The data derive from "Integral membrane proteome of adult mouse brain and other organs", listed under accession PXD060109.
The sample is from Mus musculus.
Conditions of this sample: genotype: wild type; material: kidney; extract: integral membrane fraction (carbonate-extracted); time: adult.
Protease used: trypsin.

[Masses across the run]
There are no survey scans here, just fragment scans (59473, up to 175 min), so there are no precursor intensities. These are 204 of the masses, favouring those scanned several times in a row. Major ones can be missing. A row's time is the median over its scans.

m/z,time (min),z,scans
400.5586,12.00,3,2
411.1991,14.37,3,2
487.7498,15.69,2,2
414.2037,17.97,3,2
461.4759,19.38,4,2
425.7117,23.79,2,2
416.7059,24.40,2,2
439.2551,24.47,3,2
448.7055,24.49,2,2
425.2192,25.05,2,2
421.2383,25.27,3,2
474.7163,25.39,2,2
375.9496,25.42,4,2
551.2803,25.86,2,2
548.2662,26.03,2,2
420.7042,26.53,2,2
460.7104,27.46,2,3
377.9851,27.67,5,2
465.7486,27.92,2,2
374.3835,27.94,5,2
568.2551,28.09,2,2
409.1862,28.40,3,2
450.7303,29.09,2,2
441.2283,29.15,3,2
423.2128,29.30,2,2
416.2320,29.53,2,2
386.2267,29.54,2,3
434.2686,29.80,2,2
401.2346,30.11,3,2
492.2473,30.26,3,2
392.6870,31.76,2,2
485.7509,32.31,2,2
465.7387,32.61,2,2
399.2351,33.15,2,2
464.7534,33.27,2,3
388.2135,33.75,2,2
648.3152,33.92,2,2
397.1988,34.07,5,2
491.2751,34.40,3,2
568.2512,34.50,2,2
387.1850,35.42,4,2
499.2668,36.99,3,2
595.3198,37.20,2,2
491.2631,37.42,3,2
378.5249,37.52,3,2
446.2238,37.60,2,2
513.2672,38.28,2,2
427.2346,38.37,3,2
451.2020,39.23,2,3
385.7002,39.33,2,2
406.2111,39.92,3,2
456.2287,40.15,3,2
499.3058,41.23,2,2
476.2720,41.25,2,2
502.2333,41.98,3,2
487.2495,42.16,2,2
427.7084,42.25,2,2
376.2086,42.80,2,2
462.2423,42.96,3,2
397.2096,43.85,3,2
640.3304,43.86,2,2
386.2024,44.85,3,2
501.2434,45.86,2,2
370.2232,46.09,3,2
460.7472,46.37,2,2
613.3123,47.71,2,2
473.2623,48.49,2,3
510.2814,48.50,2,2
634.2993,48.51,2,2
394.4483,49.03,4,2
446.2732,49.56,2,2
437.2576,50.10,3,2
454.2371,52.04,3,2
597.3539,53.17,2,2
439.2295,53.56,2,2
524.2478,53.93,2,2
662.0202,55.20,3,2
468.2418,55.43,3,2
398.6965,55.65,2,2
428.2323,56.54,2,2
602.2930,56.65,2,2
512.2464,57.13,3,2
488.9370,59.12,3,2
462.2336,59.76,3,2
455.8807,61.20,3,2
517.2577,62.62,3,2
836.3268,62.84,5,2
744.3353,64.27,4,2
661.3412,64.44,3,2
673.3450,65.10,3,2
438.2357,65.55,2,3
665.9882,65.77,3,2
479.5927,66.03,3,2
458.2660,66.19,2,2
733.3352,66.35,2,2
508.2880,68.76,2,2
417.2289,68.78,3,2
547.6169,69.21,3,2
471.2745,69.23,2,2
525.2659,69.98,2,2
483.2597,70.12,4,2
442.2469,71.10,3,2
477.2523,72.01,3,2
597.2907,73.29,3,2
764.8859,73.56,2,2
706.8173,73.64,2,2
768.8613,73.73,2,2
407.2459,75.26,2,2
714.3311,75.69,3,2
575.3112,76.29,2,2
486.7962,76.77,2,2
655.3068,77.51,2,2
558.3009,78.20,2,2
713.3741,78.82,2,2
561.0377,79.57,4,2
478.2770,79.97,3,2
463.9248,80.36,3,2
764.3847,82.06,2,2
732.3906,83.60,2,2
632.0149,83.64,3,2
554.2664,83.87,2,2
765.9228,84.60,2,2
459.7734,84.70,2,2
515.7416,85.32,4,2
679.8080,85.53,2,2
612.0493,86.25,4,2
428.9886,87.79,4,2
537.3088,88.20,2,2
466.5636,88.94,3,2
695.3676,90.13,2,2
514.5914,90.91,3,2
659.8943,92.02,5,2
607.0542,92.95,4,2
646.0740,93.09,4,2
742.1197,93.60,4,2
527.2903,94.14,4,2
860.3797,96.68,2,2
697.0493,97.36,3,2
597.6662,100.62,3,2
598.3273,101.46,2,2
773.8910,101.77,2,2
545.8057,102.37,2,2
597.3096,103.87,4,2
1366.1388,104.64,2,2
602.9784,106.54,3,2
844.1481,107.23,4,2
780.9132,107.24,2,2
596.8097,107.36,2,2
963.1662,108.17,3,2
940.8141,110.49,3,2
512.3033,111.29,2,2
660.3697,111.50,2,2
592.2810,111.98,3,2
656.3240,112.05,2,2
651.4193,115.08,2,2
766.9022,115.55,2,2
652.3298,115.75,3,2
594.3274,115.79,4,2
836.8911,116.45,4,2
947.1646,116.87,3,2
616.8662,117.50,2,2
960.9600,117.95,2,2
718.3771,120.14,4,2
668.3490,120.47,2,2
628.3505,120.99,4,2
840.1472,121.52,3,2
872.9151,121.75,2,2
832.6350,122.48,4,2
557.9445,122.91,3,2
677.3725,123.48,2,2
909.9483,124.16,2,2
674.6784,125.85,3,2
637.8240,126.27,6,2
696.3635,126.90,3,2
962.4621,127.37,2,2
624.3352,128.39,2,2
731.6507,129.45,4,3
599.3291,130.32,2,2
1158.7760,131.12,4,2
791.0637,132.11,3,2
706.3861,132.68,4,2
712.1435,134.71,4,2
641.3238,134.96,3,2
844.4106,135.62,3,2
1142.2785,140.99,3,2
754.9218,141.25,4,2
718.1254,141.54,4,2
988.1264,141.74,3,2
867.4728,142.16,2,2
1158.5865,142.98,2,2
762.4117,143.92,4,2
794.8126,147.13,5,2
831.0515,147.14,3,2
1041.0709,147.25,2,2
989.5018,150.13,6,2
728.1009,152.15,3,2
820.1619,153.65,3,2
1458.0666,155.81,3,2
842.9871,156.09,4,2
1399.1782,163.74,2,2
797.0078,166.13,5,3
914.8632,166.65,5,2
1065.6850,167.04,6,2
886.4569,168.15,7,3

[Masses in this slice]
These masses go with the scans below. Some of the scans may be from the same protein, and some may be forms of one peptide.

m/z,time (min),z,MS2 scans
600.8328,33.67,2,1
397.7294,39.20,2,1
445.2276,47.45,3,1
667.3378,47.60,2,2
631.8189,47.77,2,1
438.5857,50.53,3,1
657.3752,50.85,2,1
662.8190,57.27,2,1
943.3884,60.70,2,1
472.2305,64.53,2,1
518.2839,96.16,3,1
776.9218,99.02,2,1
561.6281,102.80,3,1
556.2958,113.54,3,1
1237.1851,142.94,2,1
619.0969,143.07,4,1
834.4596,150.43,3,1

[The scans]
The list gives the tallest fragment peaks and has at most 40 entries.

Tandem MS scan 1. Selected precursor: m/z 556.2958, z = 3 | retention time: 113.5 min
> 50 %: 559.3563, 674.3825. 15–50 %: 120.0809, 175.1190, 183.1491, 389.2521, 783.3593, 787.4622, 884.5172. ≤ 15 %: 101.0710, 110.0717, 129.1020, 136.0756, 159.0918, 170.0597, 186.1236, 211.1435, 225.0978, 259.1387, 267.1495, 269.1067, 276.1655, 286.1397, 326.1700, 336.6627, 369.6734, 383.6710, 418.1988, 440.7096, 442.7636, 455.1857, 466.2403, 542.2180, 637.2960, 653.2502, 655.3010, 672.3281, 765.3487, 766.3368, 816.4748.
Fragment annotation:
y1 +R	175.12
y2 +T	276.17
y3 +I	389.25
y5 +GL	559.36
y6 +D	674.38
y7 +L	787.46
y8 +P	884.52
y8^2	442.76
b3 +WMH	455.19
b4 +S	542.22
b5 +L	655.30
b6 +Q	783.36
b7^2 +P	440.71
y2-NH3	259.14
y3-H2O^2	186.12
b5-H2O	637.30
b6-H2O	765.35
b6-NH3	766.34
b6-NH3^2	383.67
int(PL-CO)	183.15
int(PL)	211.14
int(HS)	225.10
int(MH)	269.11
int(LDG)	286.14
int(PLD)	326.17
int(HSLQ)	466.24
imm(Q)	101.07
imm(H)	110.07
imm(W)	159.09
Candidates:
  WMHSLQPLDGLITR, probability 99%

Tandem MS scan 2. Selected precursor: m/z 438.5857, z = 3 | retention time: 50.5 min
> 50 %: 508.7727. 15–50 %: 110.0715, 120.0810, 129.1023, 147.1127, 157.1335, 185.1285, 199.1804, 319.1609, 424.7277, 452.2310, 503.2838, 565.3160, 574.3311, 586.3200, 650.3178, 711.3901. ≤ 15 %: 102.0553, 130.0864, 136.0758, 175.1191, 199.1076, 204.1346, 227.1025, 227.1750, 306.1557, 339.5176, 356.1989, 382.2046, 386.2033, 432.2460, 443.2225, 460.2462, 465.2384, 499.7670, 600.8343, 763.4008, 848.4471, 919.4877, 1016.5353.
Fragment annotation:
y5	574.33
y6 +H	711.39
y6^2	356.20
y7 +H	848.45
y7^2	424.73
y8 +A	919.49
y8^2	460.25
y9 +P	1016.54
y9^2	508.77
y9^3	339.52
y10^2 +L	565.32
y11^2 +A	600.83
b2 +LA	185.13
y9-H2O^2	499.77
a2	157.13
int(PAH)	306.16
imm(H)	110.07
Candidates:
  LALPAHHNATRL, probability 99%

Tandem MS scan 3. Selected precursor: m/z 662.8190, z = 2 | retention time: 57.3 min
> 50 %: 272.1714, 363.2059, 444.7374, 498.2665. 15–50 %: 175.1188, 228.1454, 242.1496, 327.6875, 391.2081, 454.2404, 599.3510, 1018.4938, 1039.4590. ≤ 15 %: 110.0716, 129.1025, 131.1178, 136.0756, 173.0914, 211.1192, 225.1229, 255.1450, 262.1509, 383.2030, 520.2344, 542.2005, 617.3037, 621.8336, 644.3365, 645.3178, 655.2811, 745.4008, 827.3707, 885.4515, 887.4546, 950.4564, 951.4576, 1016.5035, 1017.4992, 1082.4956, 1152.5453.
Fragment annotation:
y1 +R	175.12
y2 +P	272.17
y4 +PE	498.27
y5^2 +R	327.69
y6^2 +A	363.21
y7^2 +Y	444.74
y8 +C[Trioxidation]	1039.46
y8^2	520.23
y9 +L	1152.55
b2 +AT	173.09
b7	827.37
y2-NH3	255.15
y3-H2O	383.20
int(AR)	228.15
int(YAR)	391.21
int(ARPE)	454.24
int(C[Trioxidation]YAR)	542.20
imm(Y)	136.08
Candidates:
  ATLC[Trioxidation]YARPEPR, probability 90%

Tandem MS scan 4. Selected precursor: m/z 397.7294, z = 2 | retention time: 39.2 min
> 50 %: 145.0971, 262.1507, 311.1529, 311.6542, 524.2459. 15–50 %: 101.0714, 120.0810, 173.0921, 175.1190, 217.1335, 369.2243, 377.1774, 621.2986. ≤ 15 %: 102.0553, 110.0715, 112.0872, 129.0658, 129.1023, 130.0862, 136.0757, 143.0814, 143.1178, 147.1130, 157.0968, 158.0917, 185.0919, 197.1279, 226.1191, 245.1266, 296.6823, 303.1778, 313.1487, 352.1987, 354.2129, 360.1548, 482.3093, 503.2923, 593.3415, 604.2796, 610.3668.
Fragment annotation:
y1 +R	175.12
y3 +PP	369.22
y4 +L	482.31
y5 +Q	610.37
y6^2 +P	354.21
b2 +SP	185.09
b3 +Q	313.15
y1-NH3	158.09
y3-NH3	352.20
y5-NH3	593.34
a2	157.10
imm(Q)	101.07
imm(R-NH3)	112.09
Candidates:
  SPQLPPR, probability 99%

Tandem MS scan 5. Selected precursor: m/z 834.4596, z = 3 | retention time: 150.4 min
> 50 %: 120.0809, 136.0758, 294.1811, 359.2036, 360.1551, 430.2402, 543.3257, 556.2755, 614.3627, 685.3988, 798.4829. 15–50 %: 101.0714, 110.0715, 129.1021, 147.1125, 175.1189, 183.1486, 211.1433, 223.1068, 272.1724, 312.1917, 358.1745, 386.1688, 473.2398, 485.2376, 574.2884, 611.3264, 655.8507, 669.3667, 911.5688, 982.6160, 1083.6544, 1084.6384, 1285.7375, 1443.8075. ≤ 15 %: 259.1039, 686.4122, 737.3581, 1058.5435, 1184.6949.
Fragment annotation:
y1 +R	175.12
y2 +P	272.17
y3 +S	359.20
y4 +A	430.24
y5 +L	543.33
y6 +A	614.36
y7 +A	685.40
y8 +L	798.48
y9 +I	911.57
y10 +A	982.62
y11 +T	1083.65
y12 +T	1184.69
y13 +T	1285.74
y15 +GT	1443.81
b3 +[Formyl]-AYP	360.16
b4 +L	473.24
b5 +T	574.29
b10	1058.54
b5-H2O	556.28
b6-H2O	669.37
int(PL-CO)	183.15
int(PL)	211.14
int(GSN)	259.10
int(PLT-H2O)	294.18
int(PLT)	312.19
imm(Y)	136.08
Candidates:
  [Formyl]-AYPLTLGSNIGTTTTAILAALASPR, probability 90%

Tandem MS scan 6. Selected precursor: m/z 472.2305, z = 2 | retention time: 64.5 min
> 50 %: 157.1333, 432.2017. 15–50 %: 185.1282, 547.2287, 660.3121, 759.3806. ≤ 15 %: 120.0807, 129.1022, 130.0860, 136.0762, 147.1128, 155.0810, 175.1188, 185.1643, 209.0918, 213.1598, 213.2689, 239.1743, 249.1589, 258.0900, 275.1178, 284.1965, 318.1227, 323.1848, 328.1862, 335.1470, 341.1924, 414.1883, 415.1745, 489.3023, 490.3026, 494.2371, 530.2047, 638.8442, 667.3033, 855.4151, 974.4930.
Fragment annotation: no assignments
Candidates: no reliable match

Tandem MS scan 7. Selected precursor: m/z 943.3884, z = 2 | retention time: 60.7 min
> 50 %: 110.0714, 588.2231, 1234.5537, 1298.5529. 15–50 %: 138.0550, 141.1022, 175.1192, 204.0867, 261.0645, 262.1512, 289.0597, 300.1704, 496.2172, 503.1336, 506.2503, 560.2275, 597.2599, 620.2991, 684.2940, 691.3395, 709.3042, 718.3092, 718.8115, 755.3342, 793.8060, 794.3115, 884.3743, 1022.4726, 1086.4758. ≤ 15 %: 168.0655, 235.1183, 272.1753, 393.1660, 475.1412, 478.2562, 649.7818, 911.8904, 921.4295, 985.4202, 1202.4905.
Fragment annotation:
y1 +R	175.12
y2 +S	262.15
y4 +SM[Oxidation]	496.22
y5 +T	597.26
y6 +S	684.29
y7 +A	755.33
y8 +E	884.37
y9 +T	985.42
y10 +T	1086.48
y12 +PD	1298.55
y12^2	649.78
y13^2 +H	718.31
y14^2 +C[Trioxidation]	793.81
b2 +IW	300.17
b4 +C[Trioxidation]H	588.22
b10	1202.49
y6-CH4SO	620.30
y7-CH4SO	691.34
y9-CH4SO	921.43
y10-CH4SO	1022.47
y12-CH4SO	1234.55
y13-H2O^2	709.30
a2	272.18
a4	560.23
int(HP)	235.12
int(C[Trioxidation]H-CO)	261.06
int(C[Trioxidation]H)	289.06
int(WC[Trioxidation]H)	475.14
imm(H)	110.07
y13^2+i	718.81
y14^2+i	794.31
Candidates:
  IWC[Trioxidation]HPDTTEASTSM[Oxidation]SR, probability 90%

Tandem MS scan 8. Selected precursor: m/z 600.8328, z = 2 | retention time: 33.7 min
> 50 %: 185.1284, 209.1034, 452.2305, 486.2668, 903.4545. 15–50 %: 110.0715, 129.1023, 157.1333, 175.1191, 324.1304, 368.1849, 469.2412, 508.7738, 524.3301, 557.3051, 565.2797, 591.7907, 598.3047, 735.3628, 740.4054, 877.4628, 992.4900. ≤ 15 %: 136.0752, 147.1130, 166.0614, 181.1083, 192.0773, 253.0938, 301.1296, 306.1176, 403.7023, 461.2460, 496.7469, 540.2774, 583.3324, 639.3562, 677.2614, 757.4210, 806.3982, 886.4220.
Compared with scan 2, the neutral mass is about 113.08 Da lighter. Recurring here: scan 2's b2. Moved by the same mass, divided by the ion's charge: that scan's y5 to 461.25 (y4 here), y6 to 598.30 (y5 here), y7 to 735.36 (y6 here), y7^2 to 368.18 (y6^2 here), y8 to 806.40 (y7 here).
Fragment annotation:
y1 +R	175.12
y4 +NAT	461.25
y5 +H	598.30
y6 +H	735.36
y6^2	368.18
y7 +A	806.40
y7^2	403.70
y8 +P	903.45
y8^2	452.23
y9^2 +L	508.77
b2 +LA	185.13
y8-NH3	886.42
a2	157.13
int(AH-CO)	181.11
int(AH)	209.10
imm(H)	110.07
Candidates:
  LALPAHHNATR, probability 99%

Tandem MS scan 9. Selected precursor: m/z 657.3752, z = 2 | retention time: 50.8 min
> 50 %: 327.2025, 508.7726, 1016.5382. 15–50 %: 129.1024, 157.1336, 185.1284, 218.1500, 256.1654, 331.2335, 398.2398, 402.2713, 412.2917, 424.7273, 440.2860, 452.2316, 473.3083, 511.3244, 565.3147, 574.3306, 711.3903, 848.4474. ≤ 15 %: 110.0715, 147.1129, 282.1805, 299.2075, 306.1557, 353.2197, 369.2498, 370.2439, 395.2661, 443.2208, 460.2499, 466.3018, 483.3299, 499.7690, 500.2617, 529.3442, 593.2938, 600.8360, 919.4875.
Same neutral mass as scan 2, at another charge and at about the same time. The peaks in common include scan 2's y7, y7^2, y8, y8^2, y9, y9^2, y10^2 and y11^2.
Fragment annotation:
y5	574.33
y6 +H	711.39
y7 +H	848.45
y7^2	424.73
y8 +A	919.49
y8^2	460.25
y9 +P	1016.54
y9^2	508.77
y10^2 +L	565.31
y11^2 +A	600.84
b2 +LA	185.13
b4 +LP	395.27
b5 +A	466.30
y9-H2O^2	499.77
y9-NH3^2	500.26
a2	157.13
int(ALP)	282.18
int(PAH)	306.16
int(ALPA)	353.22
imm(H)	110.07
Candidates:
  LALPAHHNATRL, probability 99%

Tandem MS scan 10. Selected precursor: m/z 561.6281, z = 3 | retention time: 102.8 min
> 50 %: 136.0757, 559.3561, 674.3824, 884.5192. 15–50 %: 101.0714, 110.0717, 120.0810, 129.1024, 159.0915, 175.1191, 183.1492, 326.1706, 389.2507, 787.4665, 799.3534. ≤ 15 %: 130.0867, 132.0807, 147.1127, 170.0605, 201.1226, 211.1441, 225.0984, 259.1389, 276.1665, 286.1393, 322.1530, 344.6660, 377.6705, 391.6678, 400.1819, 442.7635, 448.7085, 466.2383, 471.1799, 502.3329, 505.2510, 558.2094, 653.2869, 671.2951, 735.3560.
Relative to scan 1, the neutral mass is about 16.00 Da heavier. Shared peaks include scan 1's y1, y2, y3, y5, y6, y7, y8 and y8^2. Shifted by that mass, divided by the ion's charge: scan 1's b3 to 471.18, b4 to 558.21, b5 to 671.30, b6 to 799.35, b7^2 to 448.71.
Fragment annotation:
y1 +R	175.12
y2 +T	276.17
y3 +I	389.25
y4 +L	502.33
y5 +G	559.36
y6 +D	674.38
y7 +L	787.47
y8 +P	884.52
y8^2	442.76
b3 +WM[Oxidation]H	471.18
b4 +S	558.21
b5 +L	671.30
b6 +Q	799.35
b6^2	400.18
b7^2 +P	448.71
b8^2 +L	505.25
y2-NH3	259.14
b5-H2O	653.29
b6-CH4SO	735.36
b6-NH3^2	391.67
int(PL-CO)	183.15
int(SL)	201.12
int(PL)	211.14
int(HS)	225.10
int(LDG)	286.14
int(PLD)	326.17
int(HSLQ)	466.24
imm(Q)	101.07
imm(H)	110.07
imm(W)	159.09
Candidates:
  WM[Oxidation]HSLQPLDGLITR, probability 99%

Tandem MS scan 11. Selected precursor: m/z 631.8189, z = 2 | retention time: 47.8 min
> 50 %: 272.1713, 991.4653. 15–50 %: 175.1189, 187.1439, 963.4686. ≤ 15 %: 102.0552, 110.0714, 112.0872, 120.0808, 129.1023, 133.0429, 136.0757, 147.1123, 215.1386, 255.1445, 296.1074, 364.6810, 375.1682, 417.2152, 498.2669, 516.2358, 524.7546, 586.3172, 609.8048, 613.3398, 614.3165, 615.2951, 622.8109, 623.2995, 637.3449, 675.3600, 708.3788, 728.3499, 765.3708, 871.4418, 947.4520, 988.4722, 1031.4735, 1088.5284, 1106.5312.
Against scan 3, this peptide measures about 62.00 Da lighter. Shared peaks include scan 3's y1, y2 and y4. Moved by the same mass: scan 3's b7 to 765.37 (b6 here).
Fragment annotation:
y1 +R	175.12
y2 +P	272.17
y4 +PE	498.27
y8^2	524.75
b2 +TL	215.14
b3 +C[Carbamidomethyl]	375.17
b6 +YAR	765.37
b8 +PE	991.47
b9 +P	1088.53
y2-NH3	255.14
y5-NH3	637.34
y6-NH3	708.38
y7-NH3	871.44
y8-NH3	1031.47
y8-NH3^2	516.24
a2	187.14
a8	963.47
parent-H2O^2	622.81
parent-NH3^2	623.30
imm(E)	102.06
imm(R-NH3)	112.09
imm(C(cam))	133.04
imm(Y)	136.08
Candidates:
  TLC[Carbamidomethyl]YARPEPR, probability 99%

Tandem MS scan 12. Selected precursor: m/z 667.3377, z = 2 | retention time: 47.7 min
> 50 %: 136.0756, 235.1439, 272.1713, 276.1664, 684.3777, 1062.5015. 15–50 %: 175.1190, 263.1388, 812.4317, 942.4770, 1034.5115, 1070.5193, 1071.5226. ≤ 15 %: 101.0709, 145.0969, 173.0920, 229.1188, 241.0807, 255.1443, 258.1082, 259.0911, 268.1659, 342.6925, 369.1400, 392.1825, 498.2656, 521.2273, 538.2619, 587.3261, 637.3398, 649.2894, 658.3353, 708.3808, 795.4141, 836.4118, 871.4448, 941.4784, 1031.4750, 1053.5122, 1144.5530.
Compared with scan 3, the neutral mass is about 9.04 Da heavier. Shared peaks include scan 3's b2, y1, y2 and y4. Moved by the same mass: that scan's b7 to 836.41.
Fragment annotation:
y1 +R	175.12
y2 +P	272.17
y4 +PE	498.27
b2 +AT	173.09
b7	836.41
b9 +PE	1062.50
y2-NH3	255.14
y5-NH3	637.34
y6-NH3	708.38
y7-NH3	871.44
y8-NH3	1031.48
y9-NH3	1144.55
b3-H2O	268.17
a2	145.10
a9	1034.51
parent-H2O^2	658.34
imm(Y)	136.08
Candidates:
  ATLC[Carbamidomethyl]YARPEPR, probability 90%

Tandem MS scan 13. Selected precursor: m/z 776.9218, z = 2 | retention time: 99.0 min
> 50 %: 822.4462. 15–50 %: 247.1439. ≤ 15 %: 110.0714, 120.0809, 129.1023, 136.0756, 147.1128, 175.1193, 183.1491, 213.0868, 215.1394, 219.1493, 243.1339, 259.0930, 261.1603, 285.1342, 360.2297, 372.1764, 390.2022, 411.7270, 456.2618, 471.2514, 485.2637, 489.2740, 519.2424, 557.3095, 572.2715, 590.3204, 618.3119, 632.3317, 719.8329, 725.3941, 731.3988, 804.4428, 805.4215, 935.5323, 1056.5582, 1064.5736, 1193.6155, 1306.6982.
Fragment annotation:
y1 +R	175.12
y4 +PSP	456.26
y5 +T	557.31
y7 +PA	725.39
y8 +P	822.45
y8^2	411.73
y9 +L	935.53
y10 +E	1064.57
y11 +E	1193.62
y12 +L	1306.70
b2 +VF	247.14
b3 +L	360.23
b4 +E	489.27
b5 +E	618.31
b6 +L	731.40
y8-H2O	804.44
y8-NH3	805.42
a2	219.15
a5	590.32
int(LE-CO)	215.14
int(LE)	243.13
int(EE)	259.09
int(FL)	261.16
int(LEE)	372.18
int(FLE)	390.20
int(LEEL)	485.26
int(FLEE)	519.24
imm(F)	120.08
Candidates:
  VFLEELPPATPSPR, probability 99%

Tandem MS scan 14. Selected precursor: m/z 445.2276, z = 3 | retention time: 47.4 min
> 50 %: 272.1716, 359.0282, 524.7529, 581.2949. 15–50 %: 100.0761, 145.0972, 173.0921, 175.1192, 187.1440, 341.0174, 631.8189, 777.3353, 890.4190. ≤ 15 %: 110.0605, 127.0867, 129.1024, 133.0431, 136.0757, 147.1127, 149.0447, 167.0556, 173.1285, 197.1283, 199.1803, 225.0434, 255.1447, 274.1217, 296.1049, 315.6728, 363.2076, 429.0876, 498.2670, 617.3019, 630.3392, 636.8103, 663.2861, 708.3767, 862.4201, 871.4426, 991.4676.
Same neutral mass as scan 12, in a different charge state and at about the same time. Shared peaks include scan 12's b2, y1, y2 and y4.
Fragment annotation:
y1 +R	175.12
y2 +P	272.17
y4 +PE	498.27
y6^2 +AR	363.21
y8^2 +C[Carbamidomethyl]Y	524.75
y9^2 +L	581.29
y10^2 +T	631.82
b2 +AT	173.09
y2-NH3	255.14
y6-NH3	708.38
y7-NH3	871.44
a2	145.10
int(LC[Carbamidomethyl])	274.12
imm(C(cam))	133.04
imm(Y)	136.08
Candidates:
  ATLC[Carbamidomethyl]YARPEPR, probability 99%

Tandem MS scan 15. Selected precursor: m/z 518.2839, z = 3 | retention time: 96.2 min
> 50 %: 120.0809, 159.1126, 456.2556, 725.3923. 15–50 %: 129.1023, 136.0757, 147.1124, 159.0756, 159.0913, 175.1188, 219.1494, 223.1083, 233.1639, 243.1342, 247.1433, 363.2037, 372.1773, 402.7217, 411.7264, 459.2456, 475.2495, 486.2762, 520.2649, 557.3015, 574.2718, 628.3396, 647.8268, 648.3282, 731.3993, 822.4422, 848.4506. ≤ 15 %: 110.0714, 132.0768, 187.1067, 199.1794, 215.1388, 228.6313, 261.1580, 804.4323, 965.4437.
Same neutral mass as scan 13, at another charge, but 3 min earlier. Recurring here: that scan's b2, b6, y1, y4, y5, y7, y8 and y8^2.
Fragment annotation:
y1 +R	175.12
y4 +PSP	456.26
y4^2	228.63
y5 +T	557.30
y6 +A	628.34
y7 +P	725.39
y7^2	363.20
y8 +P	822.44
y8^2	411.73
b2 +VF	247.14
b6	731.40
y8-H2O	804.43
y8-H2O^2	402.72
a2	219.15
int(LE-CO)	215.14
int(FL-CO)	233.16
int(LE)	243.13
int(FL)	261.16
int(LEE)	372.18
imm(F)	120.08
Candidates:
  VFLEELPPATPSPR, probability 99%

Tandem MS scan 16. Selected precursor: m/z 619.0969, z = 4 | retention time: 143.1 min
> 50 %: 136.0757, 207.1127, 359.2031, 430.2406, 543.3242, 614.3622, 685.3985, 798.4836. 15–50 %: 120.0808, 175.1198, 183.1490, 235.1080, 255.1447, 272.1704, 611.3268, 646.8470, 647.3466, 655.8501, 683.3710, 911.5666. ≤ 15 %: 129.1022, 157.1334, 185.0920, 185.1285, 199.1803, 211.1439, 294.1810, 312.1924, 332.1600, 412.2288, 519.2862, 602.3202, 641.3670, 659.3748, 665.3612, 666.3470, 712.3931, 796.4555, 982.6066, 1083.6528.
Relative to scan 5, the neutral mass is about 28.00 Da lighter. The peaks in common include scan 5's y4, y5, y6, y7, y8, y9, y10 and y11. Shifted by that mass: that scan's b3 to 332.16.
Fragment annotation:
y1 +R	175.12
y2 +P	272.17
y3 +S	359.20
y4 +A	430.24
y5 +L	543.32
y6 +A	614.36
y7 +A	685.40
y8 +L	798.48
y9 +I	911.57
y10 +A	982.61
y11 +T	1083.65
b2 +AY	235.11
b3 +P	332.16
b6 +LTL	659.37
y2-NH3	255.14
y4-H2O	412.23
b6-H2O	641.37
a2	207.11
int(AI-CO)	157.13
int(PL-CO)	183.15
int(SP)	185.09
int(AI)	185.13
int(PL)	211.14
int(PLT-H2O)	294.18
int(PLT)	312.19
imm(Y)	136.08
Candidates:
  AYPLTLGSNIGTTTTAILAALASPR, probability 99%

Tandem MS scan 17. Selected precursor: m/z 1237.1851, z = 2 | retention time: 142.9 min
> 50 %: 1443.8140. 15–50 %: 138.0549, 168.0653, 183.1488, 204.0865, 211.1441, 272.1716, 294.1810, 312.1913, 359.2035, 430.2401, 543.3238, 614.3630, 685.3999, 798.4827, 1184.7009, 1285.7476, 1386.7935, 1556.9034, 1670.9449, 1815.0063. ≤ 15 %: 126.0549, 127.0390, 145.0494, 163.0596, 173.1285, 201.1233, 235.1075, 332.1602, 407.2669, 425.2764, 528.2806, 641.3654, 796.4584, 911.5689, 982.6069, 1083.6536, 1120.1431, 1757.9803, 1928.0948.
The same neutral mass as scan 16, at another charge and at about the same time. The peaks in common include scan 16's y4, y5, y6, y7, y8, y9, y10 and y11.
Fragment annotation:
y2 +PR	272.17
y3 +S	359.20
y4 +A	430.24
y5 +L	543.32
y6 +A	614.36
y7 +A	685.40
y8 +L	798.48
y9 +I	911.57
y10 +A	982.61
y11 +T	1083.65
y12 +T	1184.70
y13 +T	1285.75
y14 +T	1386.79
y15 +G	1443.81
y16 +I	1556.90
y17 +N	1670.94
y18 +S	1757.98
y19 +G	1815.01
y20 +L	1928.09
y23^2 +PLT	1120.14
b2 +AY	235.11
b3 +P	332.16
b5-H2O	528.28
b6-H2O	641.37
int(PL-CO)	183.15
int(PL)	211.14
int(PLT-H2O)	294.18
int(PLT)	312.19
int(PLTL)	425.28
Candidates:
  AYPLTLGSNIGTTTTAILAALASPR, probability 99%

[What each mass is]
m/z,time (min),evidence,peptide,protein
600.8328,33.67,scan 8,LALPAHHNATR,Slc34a1
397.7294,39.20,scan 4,SPQLPPR,Slc34a1
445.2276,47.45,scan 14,ATLC[Carbamidomethyl]YARPEPR,Slc34a1
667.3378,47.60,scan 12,ATLC[Carbamidomethyl]YARPEPR,Slc34a1
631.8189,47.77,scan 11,TLC[Carbamidomethyl]YARPEPR,Slc34a1
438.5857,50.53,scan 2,LALPAHHNATRL,Slc34a1
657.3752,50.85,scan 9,LALPAHHNATRL,Slc34a1
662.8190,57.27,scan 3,ATLC[Trioxidation]YARPEPR,Slc34a1
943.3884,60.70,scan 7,IWC[Trioxidation]HPDTTEASTSM[Oxidation]SR,Slc34a1
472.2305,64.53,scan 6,unknown,-
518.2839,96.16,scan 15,VFLEELPPATPSPR,Slc34a1
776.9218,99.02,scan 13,VFLEELPPATPSPR,Slc34a1
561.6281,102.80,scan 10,WM[Oxidation]HSLQPLDGLITR,Slc34a1
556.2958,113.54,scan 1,WMHSLQPLDGLITR,Slc34a1
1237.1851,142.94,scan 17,AYPLTLGSNIGTTTTAILAALASPR,Slc34a1
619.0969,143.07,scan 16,AYPLTLGSNIGTTTTAILAALASPR,Slc34a1
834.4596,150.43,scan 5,[Formyl]-AYPLTLGSNIGTTTTAILAALASPR,Slc34a1

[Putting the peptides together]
- Scans 1, 2, 3, 4, 5, 7, 8, 9, 10, 11, 12, 13, 14, 15, 16 and 17: 9 peptides of Sodium-dependent phosphate transport protein 2A (Slc34a1, Q60825). These scans cover residues 304-319, 438-462 and 580-637 of its 637 residues.